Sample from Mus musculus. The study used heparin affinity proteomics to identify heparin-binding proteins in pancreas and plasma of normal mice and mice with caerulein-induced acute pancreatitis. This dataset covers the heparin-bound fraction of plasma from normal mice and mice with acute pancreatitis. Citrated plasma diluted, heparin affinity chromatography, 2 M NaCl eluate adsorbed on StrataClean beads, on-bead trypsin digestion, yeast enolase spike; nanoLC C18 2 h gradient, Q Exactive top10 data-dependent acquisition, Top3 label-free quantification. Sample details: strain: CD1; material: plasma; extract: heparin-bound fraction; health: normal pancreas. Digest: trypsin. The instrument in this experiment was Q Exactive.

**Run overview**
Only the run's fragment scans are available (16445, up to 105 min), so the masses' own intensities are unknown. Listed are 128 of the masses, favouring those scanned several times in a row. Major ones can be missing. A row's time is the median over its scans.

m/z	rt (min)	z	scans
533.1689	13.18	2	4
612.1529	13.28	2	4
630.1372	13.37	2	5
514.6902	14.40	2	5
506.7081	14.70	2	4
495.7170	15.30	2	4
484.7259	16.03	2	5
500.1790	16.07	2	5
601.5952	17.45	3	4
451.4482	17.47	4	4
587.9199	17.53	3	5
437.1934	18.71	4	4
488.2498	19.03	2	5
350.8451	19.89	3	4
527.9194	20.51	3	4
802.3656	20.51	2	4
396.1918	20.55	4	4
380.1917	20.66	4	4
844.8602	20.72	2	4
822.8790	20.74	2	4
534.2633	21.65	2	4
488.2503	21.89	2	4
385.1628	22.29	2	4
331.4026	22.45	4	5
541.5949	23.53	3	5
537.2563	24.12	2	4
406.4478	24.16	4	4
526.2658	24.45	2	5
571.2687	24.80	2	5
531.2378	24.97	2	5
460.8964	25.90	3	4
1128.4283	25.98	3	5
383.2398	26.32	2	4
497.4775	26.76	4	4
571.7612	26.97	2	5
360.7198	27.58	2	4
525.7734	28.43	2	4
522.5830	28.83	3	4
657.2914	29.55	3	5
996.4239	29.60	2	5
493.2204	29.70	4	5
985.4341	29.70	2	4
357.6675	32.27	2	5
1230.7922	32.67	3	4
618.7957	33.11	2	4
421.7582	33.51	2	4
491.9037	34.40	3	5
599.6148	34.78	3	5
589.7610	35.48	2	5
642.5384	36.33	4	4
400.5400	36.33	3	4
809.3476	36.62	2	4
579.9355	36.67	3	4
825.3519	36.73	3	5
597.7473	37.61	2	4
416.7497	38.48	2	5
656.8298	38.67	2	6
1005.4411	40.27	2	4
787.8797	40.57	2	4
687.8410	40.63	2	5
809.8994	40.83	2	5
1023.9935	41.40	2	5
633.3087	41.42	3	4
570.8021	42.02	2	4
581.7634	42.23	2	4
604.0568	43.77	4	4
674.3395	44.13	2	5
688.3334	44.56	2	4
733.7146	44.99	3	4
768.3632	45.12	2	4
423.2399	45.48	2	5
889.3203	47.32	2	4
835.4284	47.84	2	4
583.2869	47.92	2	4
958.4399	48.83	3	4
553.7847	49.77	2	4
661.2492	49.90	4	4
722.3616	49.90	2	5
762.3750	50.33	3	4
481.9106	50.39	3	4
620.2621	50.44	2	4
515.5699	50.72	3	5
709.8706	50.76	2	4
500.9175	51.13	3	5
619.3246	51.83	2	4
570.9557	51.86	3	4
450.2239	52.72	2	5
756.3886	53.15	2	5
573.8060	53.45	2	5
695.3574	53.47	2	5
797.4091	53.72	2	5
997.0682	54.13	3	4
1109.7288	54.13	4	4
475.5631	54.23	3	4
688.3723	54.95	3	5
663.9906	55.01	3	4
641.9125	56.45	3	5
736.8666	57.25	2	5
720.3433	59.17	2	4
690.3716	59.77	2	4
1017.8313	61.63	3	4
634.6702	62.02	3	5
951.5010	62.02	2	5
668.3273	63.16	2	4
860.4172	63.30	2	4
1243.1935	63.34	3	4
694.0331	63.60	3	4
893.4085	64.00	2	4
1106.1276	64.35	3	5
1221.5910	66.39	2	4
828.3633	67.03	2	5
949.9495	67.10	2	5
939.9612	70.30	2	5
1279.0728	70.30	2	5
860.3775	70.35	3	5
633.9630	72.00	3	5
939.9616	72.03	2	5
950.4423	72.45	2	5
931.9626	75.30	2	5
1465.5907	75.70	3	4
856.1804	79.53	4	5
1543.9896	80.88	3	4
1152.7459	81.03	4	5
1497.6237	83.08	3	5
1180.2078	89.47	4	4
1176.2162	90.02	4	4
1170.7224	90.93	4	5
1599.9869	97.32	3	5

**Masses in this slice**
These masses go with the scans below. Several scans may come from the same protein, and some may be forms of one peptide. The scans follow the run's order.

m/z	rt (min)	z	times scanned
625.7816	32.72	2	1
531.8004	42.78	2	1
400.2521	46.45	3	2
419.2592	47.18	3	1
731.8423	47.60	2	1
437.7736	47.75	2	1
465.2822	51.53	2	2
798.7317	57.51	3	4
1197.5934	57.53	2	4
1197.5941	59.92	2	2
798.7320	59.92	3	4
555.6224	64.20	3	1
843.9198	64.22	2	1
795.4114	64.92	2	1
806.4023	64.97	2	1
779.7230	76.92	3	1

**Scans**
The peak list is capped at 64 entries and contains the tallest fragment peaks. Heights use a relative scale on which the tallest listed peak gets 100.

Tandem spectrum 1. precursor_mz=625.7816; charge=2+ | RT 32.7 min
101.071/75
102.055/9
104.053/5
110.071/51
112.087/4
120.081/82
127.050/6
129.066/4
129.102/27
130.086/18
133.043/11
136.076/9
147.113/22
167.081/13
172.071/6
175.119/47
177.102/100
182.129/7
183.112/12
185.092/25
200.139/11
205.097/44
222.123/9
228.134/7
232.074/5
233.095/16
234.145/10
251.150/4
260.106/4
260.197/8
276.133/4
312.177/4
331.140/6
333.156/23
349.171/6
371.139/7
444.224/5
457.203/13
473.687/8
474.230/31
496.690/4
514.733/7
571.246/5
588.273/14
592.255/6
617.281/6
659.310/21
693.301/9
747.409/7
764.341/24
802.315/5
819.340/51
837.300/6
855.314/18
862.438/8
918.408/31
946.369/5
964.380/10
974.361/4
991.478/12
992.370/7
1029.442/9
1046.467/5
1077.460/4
Matched peaks:
ion	m/z
y1 +R	175.119
y4 +PSD	474.230
y5 +N	588.273
y6 +A	659.310
y7 +C(+57.02)	819.340
y8 +V	918.408
y9 +Q	1046.467
b2 +GF	205.097
b3 +Q	333.156
b5 +VC(+57.02)	592.255
y4-NH3	457.203
y5-NH3	571.246
y7-NH3	802.315
y9-NH3	1029.442
y9-H2O++	514.733
a2	177.102
int(PS-H2O)	167.081
int(PS)	185.092
int(QV-CO)	200.139
int(QV)	228.134
int(C(+57.02)A)	232.074
int(VC(+57.02))	260.106
int(FQ)	276.133
int(VC(+57.02)A)	331.140
imm(Q)	101.071
imm(R-NH3)	112.087
imm(F)	120.081
imm(C(cam))	133.043
Sequence: GFQVC(+57.02)ANPSDR
Match probability: 0.99
Source protein: C-C motif chemokine 9 (Ccl9, P51670)

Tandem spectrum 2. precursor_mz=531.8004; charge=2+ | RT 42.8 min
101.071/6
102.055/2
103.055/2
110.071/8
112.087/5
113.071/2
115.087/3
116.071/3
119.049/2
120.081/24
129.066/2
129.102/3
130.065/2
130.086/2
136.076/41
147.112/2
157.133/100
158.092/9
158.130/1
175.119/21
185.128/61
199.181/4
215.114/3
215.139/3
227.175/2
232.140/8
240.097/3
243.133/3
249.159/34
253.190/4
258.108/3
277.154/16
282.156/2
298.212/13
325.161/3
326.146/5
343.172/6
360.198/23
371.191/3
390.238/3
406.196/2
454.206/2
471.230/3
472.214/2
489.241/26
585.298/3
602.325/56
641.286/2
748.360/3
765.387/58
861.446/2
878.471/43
Matched peaks:
ion	m/z
y1 +R	175.119
y2 +G	232.140
y3 +Q	360.198
y4 +E	489.241
y5 +L	602.325
y6 +Y	765.387
y7 +L	878.471
b2 +AI	185.128
b3 +L	298.212
y1-NH3	158.092
y2-NH3	215.114
y3-NH3	343.172
y4-H2O	471.230
y4-NH3	472.214
y5-NH3	585.298
y6-NH3	748.360
y7-NH3	861.446
a2	157.133
int(IL-CO)	199.181
int(LE-CO)	215.139
int(IL)	227.175
int(EQ-H2O)	240.097
int(LE)	243.133
int(LY-CO)	249.159
int(EQ)	258.108
int(LY)	277.154
int(LEQ)	371.191
int(ILY)	390.238
int(YLE)	406.196
imm(Q)	101.071
imm(E)	102.055
imm(R-NH3)	112.087
imm(Y)	136.076
Sequence: AILYLEQGR
Match probability: 0.99
Source protein: Complement component C8 gamma chain (C8g, Q8VCG4)

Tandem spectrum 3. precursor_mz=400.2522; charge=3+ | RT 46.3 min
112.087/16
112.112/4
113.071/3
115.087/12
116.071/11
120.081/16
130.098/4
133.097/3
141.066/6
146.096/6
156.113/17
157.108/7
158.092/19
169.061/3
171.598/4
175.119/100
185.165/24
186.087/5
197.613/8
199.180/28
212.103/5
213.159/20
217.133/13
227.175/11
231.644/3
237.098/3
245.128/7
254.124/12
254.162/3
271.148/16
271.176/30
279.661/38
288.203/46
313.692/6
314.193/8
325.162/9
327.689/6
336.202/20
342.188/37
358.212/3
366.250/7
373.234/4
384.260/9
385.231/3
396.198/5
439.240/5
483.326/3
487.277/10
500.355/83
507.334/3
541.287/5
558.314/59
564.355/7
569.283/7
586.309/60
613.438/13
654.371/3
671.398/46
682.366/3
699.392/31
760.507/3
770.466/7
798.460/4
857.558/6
Matched peaks:
ion	m/z
y1 +R	175.119
y2 +I	288.203
y4 +VL	500.355
y5 +L	613.438
y6 +F	760.507
y7 +P	857.558
y8++ +R	507.334
y9++ +N	564.355
b2 +AN	186.087
b3 +R	342.188
b3++	171.598
b4 +P	439.240
b5 +F	586.309
b6 +L	699.392
b7 +V	798.460
y1-H2O	157.108
y2-NH3	271.176
y3-NH3	384.260
y4-NH3	483.326
b2-NH3	169.061
b3-NH3	325.162
b5-NH3	569.283
b6-NH3	682.366
a2	158.092
a3	314.193
a5	558.314
a6	671.398
a7	770.466
int(LV-CO)	185.165
int(LI-CO)	199.180
int(LV)	213.159
int(PF-CO)	217.133
int(LI)	227.175
int(PF)	245.128
int(RP)	254.162
int(PFL)	358.212
imm(R-NH3)	112.087
imm(F)	120.081
Sequence: ANRPFLVLIR
Match probability: 0.99
Source protein: Antithrombin-III (Serpinc1, P32261)

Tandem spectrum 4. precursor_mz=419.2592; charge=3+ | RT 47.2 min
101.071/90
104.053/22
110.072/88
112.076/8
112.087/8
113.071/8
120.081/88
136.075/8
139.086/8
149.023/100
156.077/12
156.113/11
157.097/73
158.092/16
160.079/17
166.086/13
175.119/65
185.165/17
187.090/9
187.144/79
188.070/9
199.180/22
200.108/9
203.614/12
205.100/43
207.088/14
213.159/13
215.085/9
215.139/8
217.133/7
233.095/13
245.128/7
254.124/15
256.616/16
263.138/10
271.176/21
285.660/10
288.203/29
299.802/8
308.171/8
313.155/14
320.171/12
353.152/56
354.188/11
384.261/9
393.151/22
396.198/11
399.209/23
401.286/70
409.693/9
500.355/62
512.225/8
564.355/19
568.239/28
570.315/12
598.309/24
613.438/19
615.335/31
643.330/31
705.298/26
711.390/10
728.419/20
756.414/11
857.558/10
Against scan 3, this peptide measures about 57.02 Da heavier. Shared peaks include that scan's y1, y2, y4, y5, y7 and y9++. Moved by the same mass, divided by the ion's charge: that scan's b3 to 399.209, b3++ to 200.108, b5 to 643.330, b6 to 756.414.
Matched peaks:
ion	m/z
y1 +R	175.119
y2 +I	288.203
y3 +L	401.286
y4 +V	500.355
y5 +L	613.438
y7 +PF	857.558
y9++ +NR	564.355
b3 +(+57.02)-ANR	399.209
b3++	200.108
b5 +PF	643.330
b6 +L	756.414
y1-NH3	158.092
y2-NH3	271.176
y3-NH3	384.261
a1	101.071
a5	615.335
a6	728.419
imm(R-NH3)	112.087
imm(F)	120.081
Sequence: (+57.02)-ANRPFLVLIR
Match probability: 0.85
Also possible: something unlisted (0.15)
Source protein: Antithrombin-III (Serpinc1, P32261)

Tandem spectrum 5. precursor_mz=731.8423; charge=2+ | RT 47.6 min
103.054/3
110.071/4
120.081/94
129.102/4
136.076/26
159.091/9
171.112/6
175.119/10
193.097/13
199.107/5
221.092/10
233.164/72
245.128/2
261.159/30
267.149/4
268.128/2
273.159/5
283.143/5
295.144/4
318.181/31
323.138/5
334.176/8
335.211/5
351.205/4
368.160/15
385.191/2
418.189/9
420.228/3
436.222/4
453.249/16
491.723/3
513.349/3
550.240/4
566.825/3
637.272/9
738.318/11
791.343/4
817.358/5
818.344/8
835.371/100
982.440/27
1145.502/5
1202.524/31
Matched peaks:
ion	m/z
y1 +R	175.119
y5	550.240
y6 +S	637.272
y7 +T	738.318
y8 +P	835.371
y8++	418.189
y9 +F	982.440
y9++	491.723
y10 +Y	1145.502
y11 +G	1202.524
b2 +FI	261.159
b3 +G	318.181
y8-H2O	817.358
y8-NH3	818.344
a2	233.164
int(IG)	171.112
int(GY-CO)	193.097
int(PT)	199.107
int(GY)	221.092
int(FP)	245.128
int(IGY)	334.176
int(GYF)	368.160
imm(F)	120.081
imm(Y)	136.076
Sequence: FIGYFPTSGGC(+57.02)TR
Match probability: 0.99
Source protein: C-C motif chemokine 9 (Ccl9, P51670)

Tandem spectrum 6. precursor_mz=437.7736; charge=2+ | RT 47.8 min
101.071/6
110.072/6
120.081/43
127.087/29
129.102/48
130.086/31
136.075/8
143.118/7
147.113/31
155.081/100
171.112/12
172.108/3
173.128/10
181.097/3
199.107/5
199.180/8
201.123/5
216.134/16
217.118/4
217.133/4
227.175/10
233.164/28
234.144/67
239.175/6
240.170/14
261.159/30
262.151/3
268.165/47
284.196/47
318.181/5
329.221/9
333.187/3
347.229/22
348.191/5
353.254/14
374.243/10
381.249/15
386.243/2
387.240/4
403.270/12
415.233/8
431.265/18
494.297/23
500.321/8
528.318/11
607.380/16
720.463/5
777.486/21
Matched peaks:
ion	m/z
y1 +K	147.113
y2 +S	234.144
y3 +I	347.229
y4 +F	494.297
y5 +I	607.380
y6 +I	720.463
y7 +G	777.486
b2 +PG	155.081
b3 +I	268.165
b4 +I	381.249
b5 +F	528.318
y1-H2O	129.102
y1-NH3	130.086
y2-H2O	216.134
y2-NH3	217.118
y3-H2O	329.221
a2	127.087
a3	240.170
a4	353.254
a5	500.321
int(GI-CO)	143.118
int(GI)	171.112
int(IS-CO)	173.128
int(II-CO)	199.180
int(IS)	201.123
int(II)	227.175
int(IF-CO)	233.164
int(IF)	261.159
int(GII)	284.196
int(FIS)	348.191
int(IIF)	374.243
int(GIIF)	431.265
imm(F)	120.081
Sequence: PGIIFISK
Match probability: 0.99
Source protein: C-C motif chemokine 9 (Ccl9, P51670)

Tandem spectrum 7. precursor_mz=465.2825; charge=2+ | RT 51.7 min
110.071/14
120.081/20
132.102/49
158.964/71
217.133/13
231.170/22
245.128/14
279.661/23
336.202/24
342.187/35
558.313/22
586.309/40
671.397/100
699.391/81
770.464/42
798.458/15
Compared with scan 3, this peptide measures about 269.18 Da lighter. Shared peaks include scan 3's b3, b5, b6 and b7. Moved by the same mass: that scan's y4 to 231.170 (y2 here).
Matched peaks:
ion	m/z
y1 +L	132.102
y2 +V	231.170
b3 +ANR	342.187
b5 +PF	586.309
b6 +L	699.391
b7 +V	798.458
a5	558.313
a6	671.397
a7	770.464
int(PF-CO)	217.133
int(PF)	245.128
imm(F)	120.081
Sequence: ANRPFLVL
Match probability: 0.99
Source protein: Antithrombin-III (Serpinc1, P32261) (or a close relative)

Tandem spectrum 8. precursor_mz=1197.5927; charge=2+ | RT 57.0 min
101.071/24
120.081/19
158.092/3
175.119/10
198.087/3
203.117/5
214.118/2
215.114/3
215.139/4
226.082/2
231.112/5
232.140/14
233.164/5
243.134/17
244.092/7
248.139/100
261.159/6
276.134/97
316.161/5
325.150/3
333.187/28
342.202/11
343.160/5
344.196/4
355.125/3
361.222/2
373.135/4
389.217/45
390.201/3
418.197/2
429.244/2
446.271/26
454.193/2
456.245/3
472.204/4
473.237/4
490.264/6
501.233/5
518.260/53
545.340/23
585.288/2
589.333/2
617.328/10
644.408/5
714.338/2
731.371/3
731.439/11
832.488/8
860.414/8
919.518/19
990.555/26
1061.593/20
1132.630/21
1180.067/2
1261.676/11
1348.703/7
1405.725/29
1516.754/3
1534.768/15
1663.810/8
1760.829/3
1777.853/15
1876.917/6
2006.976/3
Matched peaks:
ion	m/z
y1 +R	175.119
y2 +G	232.140
y3 +T	333.187
y4 +I	446.271
y5 +V	545.340
y6 +V	644.408
y7 +S	731.439
y8 +T	832.488
y9 +S	919.518
y10 +A	990.555
y11 +A	1061.593
y12 +A	1132.630
y13 +E	1261.676
y14 +S	1348.703
y15 +G	1405.725
y16 +E	1534.768
y17 +E	1663.810
y18 +N	1777.853
y19 +V	1876.917
b2 +(+57.02)-AF	276.134
b3 +L	389.217
b4 +E	518.260
b5 +V	617.328
b6 +N	731.371
b7 +E	860.414
y1-NH3	158.092
y2-NH3	215.114
y3-NH3	316.161
y4-NH3	429.244
y16-H2O	1516.754
y18-NH3	1760.829
b6-NH3	714.338
a1	101.071
a2	248.139
a3	361.222
a4	490.264
a5	589.333
int(VN)	214.118
int(IT)	215.139
int(NE-H2O)	226.082
int(FL-CO)	233.164
int(LE)	243.134
int(NE)	244.092
int(FL)	261.159
int(EVN-H2O)	325.150
int(LEV)	342.202
int(EVN)	343.160
int(NEE-H2O)	355.125
int(NEE)	373.135
int(FLE)	390.201
int(LEVN)	456.245
int(EVNE)	472.204
imm(F)	120.081
Sequence: (+57.02)-AFLEVNEEGSEAAASTSVVITGR
Match probability: 0.70
Also possible: something unlisted (0.30)
Source protein: Antithrombin-III (Serpinc1, P32261), if the peptide is right

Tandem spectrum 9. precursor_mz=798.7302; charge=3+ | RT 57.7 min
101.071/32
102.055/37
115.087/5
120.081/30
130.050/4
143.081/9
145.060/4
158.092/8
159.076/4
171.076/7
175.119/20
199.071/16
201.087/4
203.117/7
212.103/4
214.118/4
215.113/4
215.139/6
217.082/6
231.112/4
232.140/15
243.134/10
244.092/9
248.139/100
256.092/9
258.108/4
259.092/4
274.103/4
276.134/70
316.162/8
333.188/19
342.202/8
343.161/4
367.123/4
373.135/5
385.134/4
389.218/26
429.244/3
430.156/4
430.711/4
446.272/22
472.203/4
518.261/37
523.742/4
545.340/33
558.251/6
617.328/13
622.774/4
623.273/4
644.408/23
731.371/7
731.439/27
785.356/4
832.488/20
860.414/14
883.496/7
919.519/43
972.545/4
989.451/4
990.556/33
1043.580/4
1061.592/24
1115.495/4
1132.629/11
Matched peaks:
ion	m/z
y1 +R	175.119
y2 +G	232.140
y3 +T	333.188
y4 +I	446.272
y5 +V	545.340
y6 +V	644.408
y7 +S	731.439
y8 +T	832.488
y9 +S	919.519
y10 +A	990.556
y11 +A	1061.592
y12 +A	1132.629
b2 +(+57.02)-AF	276.134
b3 +L	389.218
b4 +E	518.261
b5 +V	617.328
b6 +N	731.371
b7 +E	860.414
b8 +E	989.451
y1-NH3	158.092
y2-NH3	215.113
y3-NH3	316.162
y4-NH3	429.244
y10-H2O	972.545
y11-H2O	1043.580
b10-H2O	1115.495
a1	101.071
a2	248.139
int(AA-CO)	115.087
int(AA)	143.081
int(GS)	145.060
int(AS)	159.076
int(SE-H2O)	199.071
int(EA)	201.087
int(VN)	214.118
int(IT)	215.139
int(SE)	217.082
int(LE)	243.134
int(NE)	244.092
int(EGS-H2O)	256.092
int(EE)	259.092
int(EGS)	274.103
int(LEV)	342.202
int(EVN)	343.161
int(NEE)	373.135
int(NEEG)	430.156
int(EVNE)	472.203
imm(E)	102.055
imm(F)	120.081
Sequence: (+57.02)-AFLEVNEEGSEAAASTSVVITGR
Match probability: 0.75
Also possible: something unlisted (0.25)
Source protein: Antithrombin-III (Serpinc1, P32261), if the peptide is right

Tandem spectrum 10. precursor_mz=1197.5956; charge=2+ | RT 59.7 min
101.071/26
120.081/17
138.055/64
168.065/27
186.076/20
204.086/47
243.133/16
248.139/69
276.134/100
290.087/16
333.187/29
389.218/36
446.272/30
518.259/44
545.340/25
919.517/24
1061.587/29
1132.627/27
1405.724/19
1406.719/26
Matched peaks:
ion	m/z
y3 +TGR	333.187
y4 +I	446.272
y5 +V	545.340
y9	919.517
y11 +AA	1061.587
y12 +A	1132.627
y15 +GSE	1405.724
b2 +(+57.02)-AF	276.134
b3 +L	389.218
b4 +E	518.259
a1	101.071
a2	248.139
int(LE)	243.133
imm(F)	120.081
y15 13C	1406.719
Sequence: (+57.02)-AFLEVNEEGSEAAASTSVVITGR
Match probability: 0.40
Also possible: something unlisted (0.60)
Source protein: Antithrombin-III (Serpinc1, P32261), if the peptide is right

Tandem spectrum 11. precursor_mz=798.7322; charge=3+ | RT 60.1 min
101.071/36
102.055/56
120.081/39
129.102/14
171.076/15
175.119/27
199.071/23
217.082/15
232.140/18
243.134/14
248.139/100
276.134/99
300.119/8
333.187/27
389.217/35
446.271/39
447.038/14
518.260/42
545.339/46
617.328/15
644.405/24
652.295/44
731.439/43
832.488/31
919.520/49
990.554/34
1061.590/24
Matched peaks:
ion	m/z
y1 +R	175.119
y2 +G	232.140
y3 +T	333.187
y4 +I	446.271
y5 +V	545.339
y6 +V	644.405
y7 +S	731.439
y8 +T	832.488
y9 +S	919.520
y10 +A	990.554
y11 +A	1061.590
b2 +(+57.02)-AF	276.134
b3 +L	389.217
b4 +E	518.260
b5 +V	617.328
a1	101.071
a2	248.139
int(SE-H2O)	199.071
int(SE)	217.082
int(LE)	243.134
imm(E)	102.055
imm(F)	120.081
Sequence: (+57.02)-AFLEVNEEGSEAAASTSVVITGR
Match probability: 0.70
Also possible: something unlisted (0.30)
Source protein: Antithrombin-III (Serpinc1, P32261), if the peptide is right

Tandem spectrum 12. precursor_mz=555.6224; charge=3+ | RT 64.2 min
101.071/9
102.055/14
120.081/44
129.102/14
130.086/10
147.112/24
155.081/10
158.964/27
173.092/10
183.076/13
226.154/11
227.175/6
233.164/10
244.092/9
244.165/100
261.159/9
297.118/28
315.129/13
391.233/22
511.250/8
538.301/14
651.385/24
Matched peaks:
ion	m/z
y1 +K	147.112
y2 +P	244.165
y3 +F	391.233
y4 +F	538.301
y5 +L	651.385
b3 +EAN	315.129
y1-H2O	129.102
y1-NH3	130.086
y2-H2O	226.154
b2-H2O	183.076
b3-H2O	297.118
b5-H2O	511.250
a1	102.055
a2	173.092
int(IL)	227.175
int(LF-CO)	233.164
int(DQ)	244.092
int(LF)	261.159
imm(Q)	101.071
imm(F)	120.081
Sequence: EANLTEDQILFFPK
Match probability: 0.90
Source protein: Complement component C8 gamma chain (C8g, Q8VCG4)

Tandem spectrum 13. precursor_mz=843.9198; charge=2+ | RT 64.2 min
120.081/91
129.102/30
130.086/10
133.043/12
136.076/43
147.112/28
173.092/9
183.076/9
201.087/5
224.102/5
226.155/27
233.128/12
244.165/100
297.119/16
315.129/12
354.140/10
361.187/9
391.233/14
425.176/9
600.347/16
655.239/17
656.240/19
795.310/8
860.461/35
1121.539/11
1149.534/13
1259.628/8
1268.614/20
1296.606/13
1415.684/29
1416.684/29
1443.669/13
Compared with scan 12, this peptide measures about 21.98 Da heavier. Recurring here: scan 12's b3, y1, y2 and y3.
Matched peaks:
ion	m/z
y1 +K	147.112
y2 +P	244.165
y3 +F	391.233
y10	1259.628
b2 +EA	201.087
b3 +N	315.129
b7	795.310
b10 +QIL	1149.534
b11 +F	1296.606
b12 +F	1443.669
y1-H2O	129.102
y1-NH3	130.086
y2-H2O	226.155
b2-H2O	183.076
b3-H2O	297.119
a2	173.092
a10	1121.539
a11	1268.614
a12	1415.684
imm(F)	120.081
a12 13C	1416.684
Sequence: EANLTEDQILFFPK and a sodium ion in place of a proton (+21.982 Da), position not fixed by the fragments
Match probability: 0.90
Source protein: Complement component C8 gamma chain (C8g, Q8VCG4)

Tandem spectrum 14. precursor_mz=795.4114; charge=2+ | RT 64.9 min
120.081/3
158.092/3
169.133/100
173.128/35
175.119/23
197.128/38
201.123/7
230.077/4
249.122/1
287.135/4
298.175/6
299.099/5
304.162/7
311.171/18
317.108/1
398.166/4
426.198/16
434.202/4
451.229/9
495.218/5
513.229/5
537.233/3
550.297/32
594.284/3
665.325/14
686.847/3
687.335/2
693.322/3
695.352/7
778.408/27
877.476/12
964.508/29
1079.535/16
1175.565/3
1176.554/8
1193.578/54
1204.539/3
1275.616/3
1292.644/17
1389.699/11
Matched peaks:
ion	m/z
y1 +R	175.119
y2 +E	304.162
y3 +F	451.229
y4 +V	550.297
y5 +D	665.325
y6 +L	778.408
y7 +V	877.476
y8 +S	964.508
y9 +D	1079.535
y10 +N	1193.578
y11 +V	1292.644
y12 +P	1389.699
y12++	695.352
b2 +SL	201.123
b3 +P	298.175
y1-NH3	158.092
y2-NH3	287.135
y3-NH3	434.202
y10-H2O	1175.565
y10-NH3	1176.554
y11-NH3	1275.616
a2	173.128
int(PV-CO)	169.133
int(PV)	197.128
int(ND)	230.077
int(NDS-H2O)	299.099
int(PVN)	311.171
int(NDS)	317.108
int(PVND)	426.198
int(PVNDS)	513.229
imm(F)	120.081
Sequence: SLPVNDSVLDVFER
Match probability: 0.99
Source protein: Complement component C8 gamma chain (C8g, Q8VCG4)

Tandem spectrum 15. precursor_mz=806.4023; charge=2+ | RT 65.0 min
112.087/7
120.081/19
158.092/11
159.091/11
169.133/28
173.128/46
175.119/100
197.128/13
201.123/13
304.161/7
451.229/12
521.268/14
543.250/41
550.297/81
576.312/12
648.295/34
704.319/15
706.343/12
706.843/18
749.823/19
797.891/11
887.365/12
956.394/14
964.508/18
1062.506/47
Matched peaks:
ion	m/z
y1 +R	175.119
y2 +E	304.161
y3 +F	451.229
y4 +V	550.297
y8	964.508
y12++	706.343
b2 +SL	201.123
b6	648.295
b10	1062.506
y1-NH3	158.092
a2	173.128
p-NH3++	797.891
int(PV-CO)	169.133
int(PV)	197.128
imm(R-NH3)	112.087
imm(F)	120.081
y12++ 13C	706.843
Sequence: SLPVNDSVLDVFER and a sodium ion in place of a proton (+21.982 Da), position not fixed by the fragments
Match probability: 0.40
Also possible: something unlisted (0.60)
Source protein: Complement component C8 gamma chain (C8g, Q8VCG4), if the peptide is right

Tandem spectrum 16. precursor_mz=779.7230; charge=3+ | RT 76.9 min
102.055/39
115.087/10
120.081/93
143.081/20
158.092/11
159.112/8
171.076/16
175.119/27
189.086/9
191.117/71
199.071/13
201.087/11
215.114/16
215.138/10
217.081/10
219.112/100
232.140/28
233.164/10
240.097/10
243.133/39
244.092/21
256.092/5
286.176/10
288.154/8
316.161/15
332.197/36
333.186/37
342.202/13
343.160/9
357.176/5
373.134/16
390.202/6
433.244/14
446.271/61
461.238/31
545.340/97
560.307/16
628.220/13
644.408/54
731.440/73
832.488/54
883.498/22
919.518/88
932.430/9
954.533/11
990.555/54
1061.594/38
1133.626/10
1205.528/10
Matched peaks:
ion	m/z
y1 +R	175.119
y2 +G	232.140
y3 +T	333.186
y4 +I	446.271
y5 +V	545.340
y6 +V	644.408
y7 +S	731.440
y8 +T	832.488
y9 +S	919.518
y10 +A	990.555
y11 +A	1061.594
b2 +AF	219.112
b3 +L	332.197
b4 +E	461.238
b5 +V	560.307
b8 +NEE	932.430
b11 +GSE	1205.528
y1-NH3	158.092
y2-NH3	215.114
y3-NH3	316.161
a2	191.117
a4	433.244
int(AA-CO)	115.087
int(AA)	143.081
int(ST-H2O)	171.076
int(ST)	189.086
int(SE-H2O)	199.071
int(EA)	201.087
int(IT)	215.138
int(SE)	217.081
int(LE)	243.133
int(NE)	244.092
int(SVV)	286.176
int(TSV)	288.154
int(LEV)	342.202
int(EVN)	343.160
int(NEE)	373.134
int(FLE)	390.202
imm(E)	102.055
imm(F)	120.081
Sequence: AFLEVNEEGSEAAASTSVVITGR
Match probability: 0.99
Source protein: Antithrombin-III (Serpinc1, P32261)

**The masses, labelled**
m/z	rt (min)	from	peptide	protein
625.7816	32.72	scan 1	GFQVC(+57.02)ANPSDR	Ccl9
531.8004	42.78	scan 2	AILYLEQGR	C8g
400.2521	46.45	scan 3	ANRPFLVLIR	Serpinc1
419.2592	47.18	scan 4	(+57.02)-ANRPFLVLIR	Serpinc1
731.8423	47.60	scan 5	FIGYFPTSGGC(+57.02)TR	Ccl9
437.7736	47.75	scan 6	PGIIFISK	Ccl9
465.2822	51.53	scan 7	ANRPFLVL	Serpinc1 (or a close relative)
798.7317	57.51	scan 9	(+57.02)-AFLEVNEEGSEAAASTSVVITGR (uncertain)	Serpinc1, if the peptide is right
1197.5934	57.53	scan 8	(+57.02)-AFLEVNEEGSEAAASTSVVITGR (uncertain)	Serpinc1, if the peptide is right
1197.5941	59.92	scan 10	(+57.02)-AFLEVNEEGSEAAASTSVVITGR (only a guess)	Serpinc1, if the peptide is right
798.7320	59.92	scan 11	(+57.02)-AFLEVNEEGSEAAASTSVVITGR (uncertain)	Serpinc1, if the peptide is right
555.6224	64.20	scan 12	EANLTEDQILFFPK	C8g
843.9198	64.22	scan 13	EANLTEDQILFFPK plus a sodium ion in place of a proton (+21.982 Da), site not determined	C8g
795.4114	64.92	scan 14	SLPVNDSVLDVFER	C8g
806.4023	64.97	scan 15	SLPVNDSVLDVFER + a sodium ion in place of a proton (+21.982 Da) (site open) (only a guess)	C8g, if the peptide is right
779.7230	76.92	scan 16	AFLEVNEEGSEAAASTSVVITGR	Serpinc1

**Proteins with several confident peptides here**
- Scans 1, 5 and 6: 3 peptides of C-C motif chemokine 9 (Ccl9, P51670). These scans cover residues 70-90 and 92-102 of its 122 residues.
- Scans 2, 12, 13 and 14: 3 peptides of Complement component C8 gamma chain (C8g, Q8VCG4). These scans cover residues 136-144, 154-167 and 171-184 of its 202 residues. Scan 15 may belong here too.
- Scans 3, 4, 7 and 16: 3 peptides of Antithrombin-III (Serpinc1, P32261). These scans cover residues 404-426 and 437-446 of its 465 residues. 1 of the peptides could also come from a close relative. Scans 8, 9, 10 and 11 may belong here too.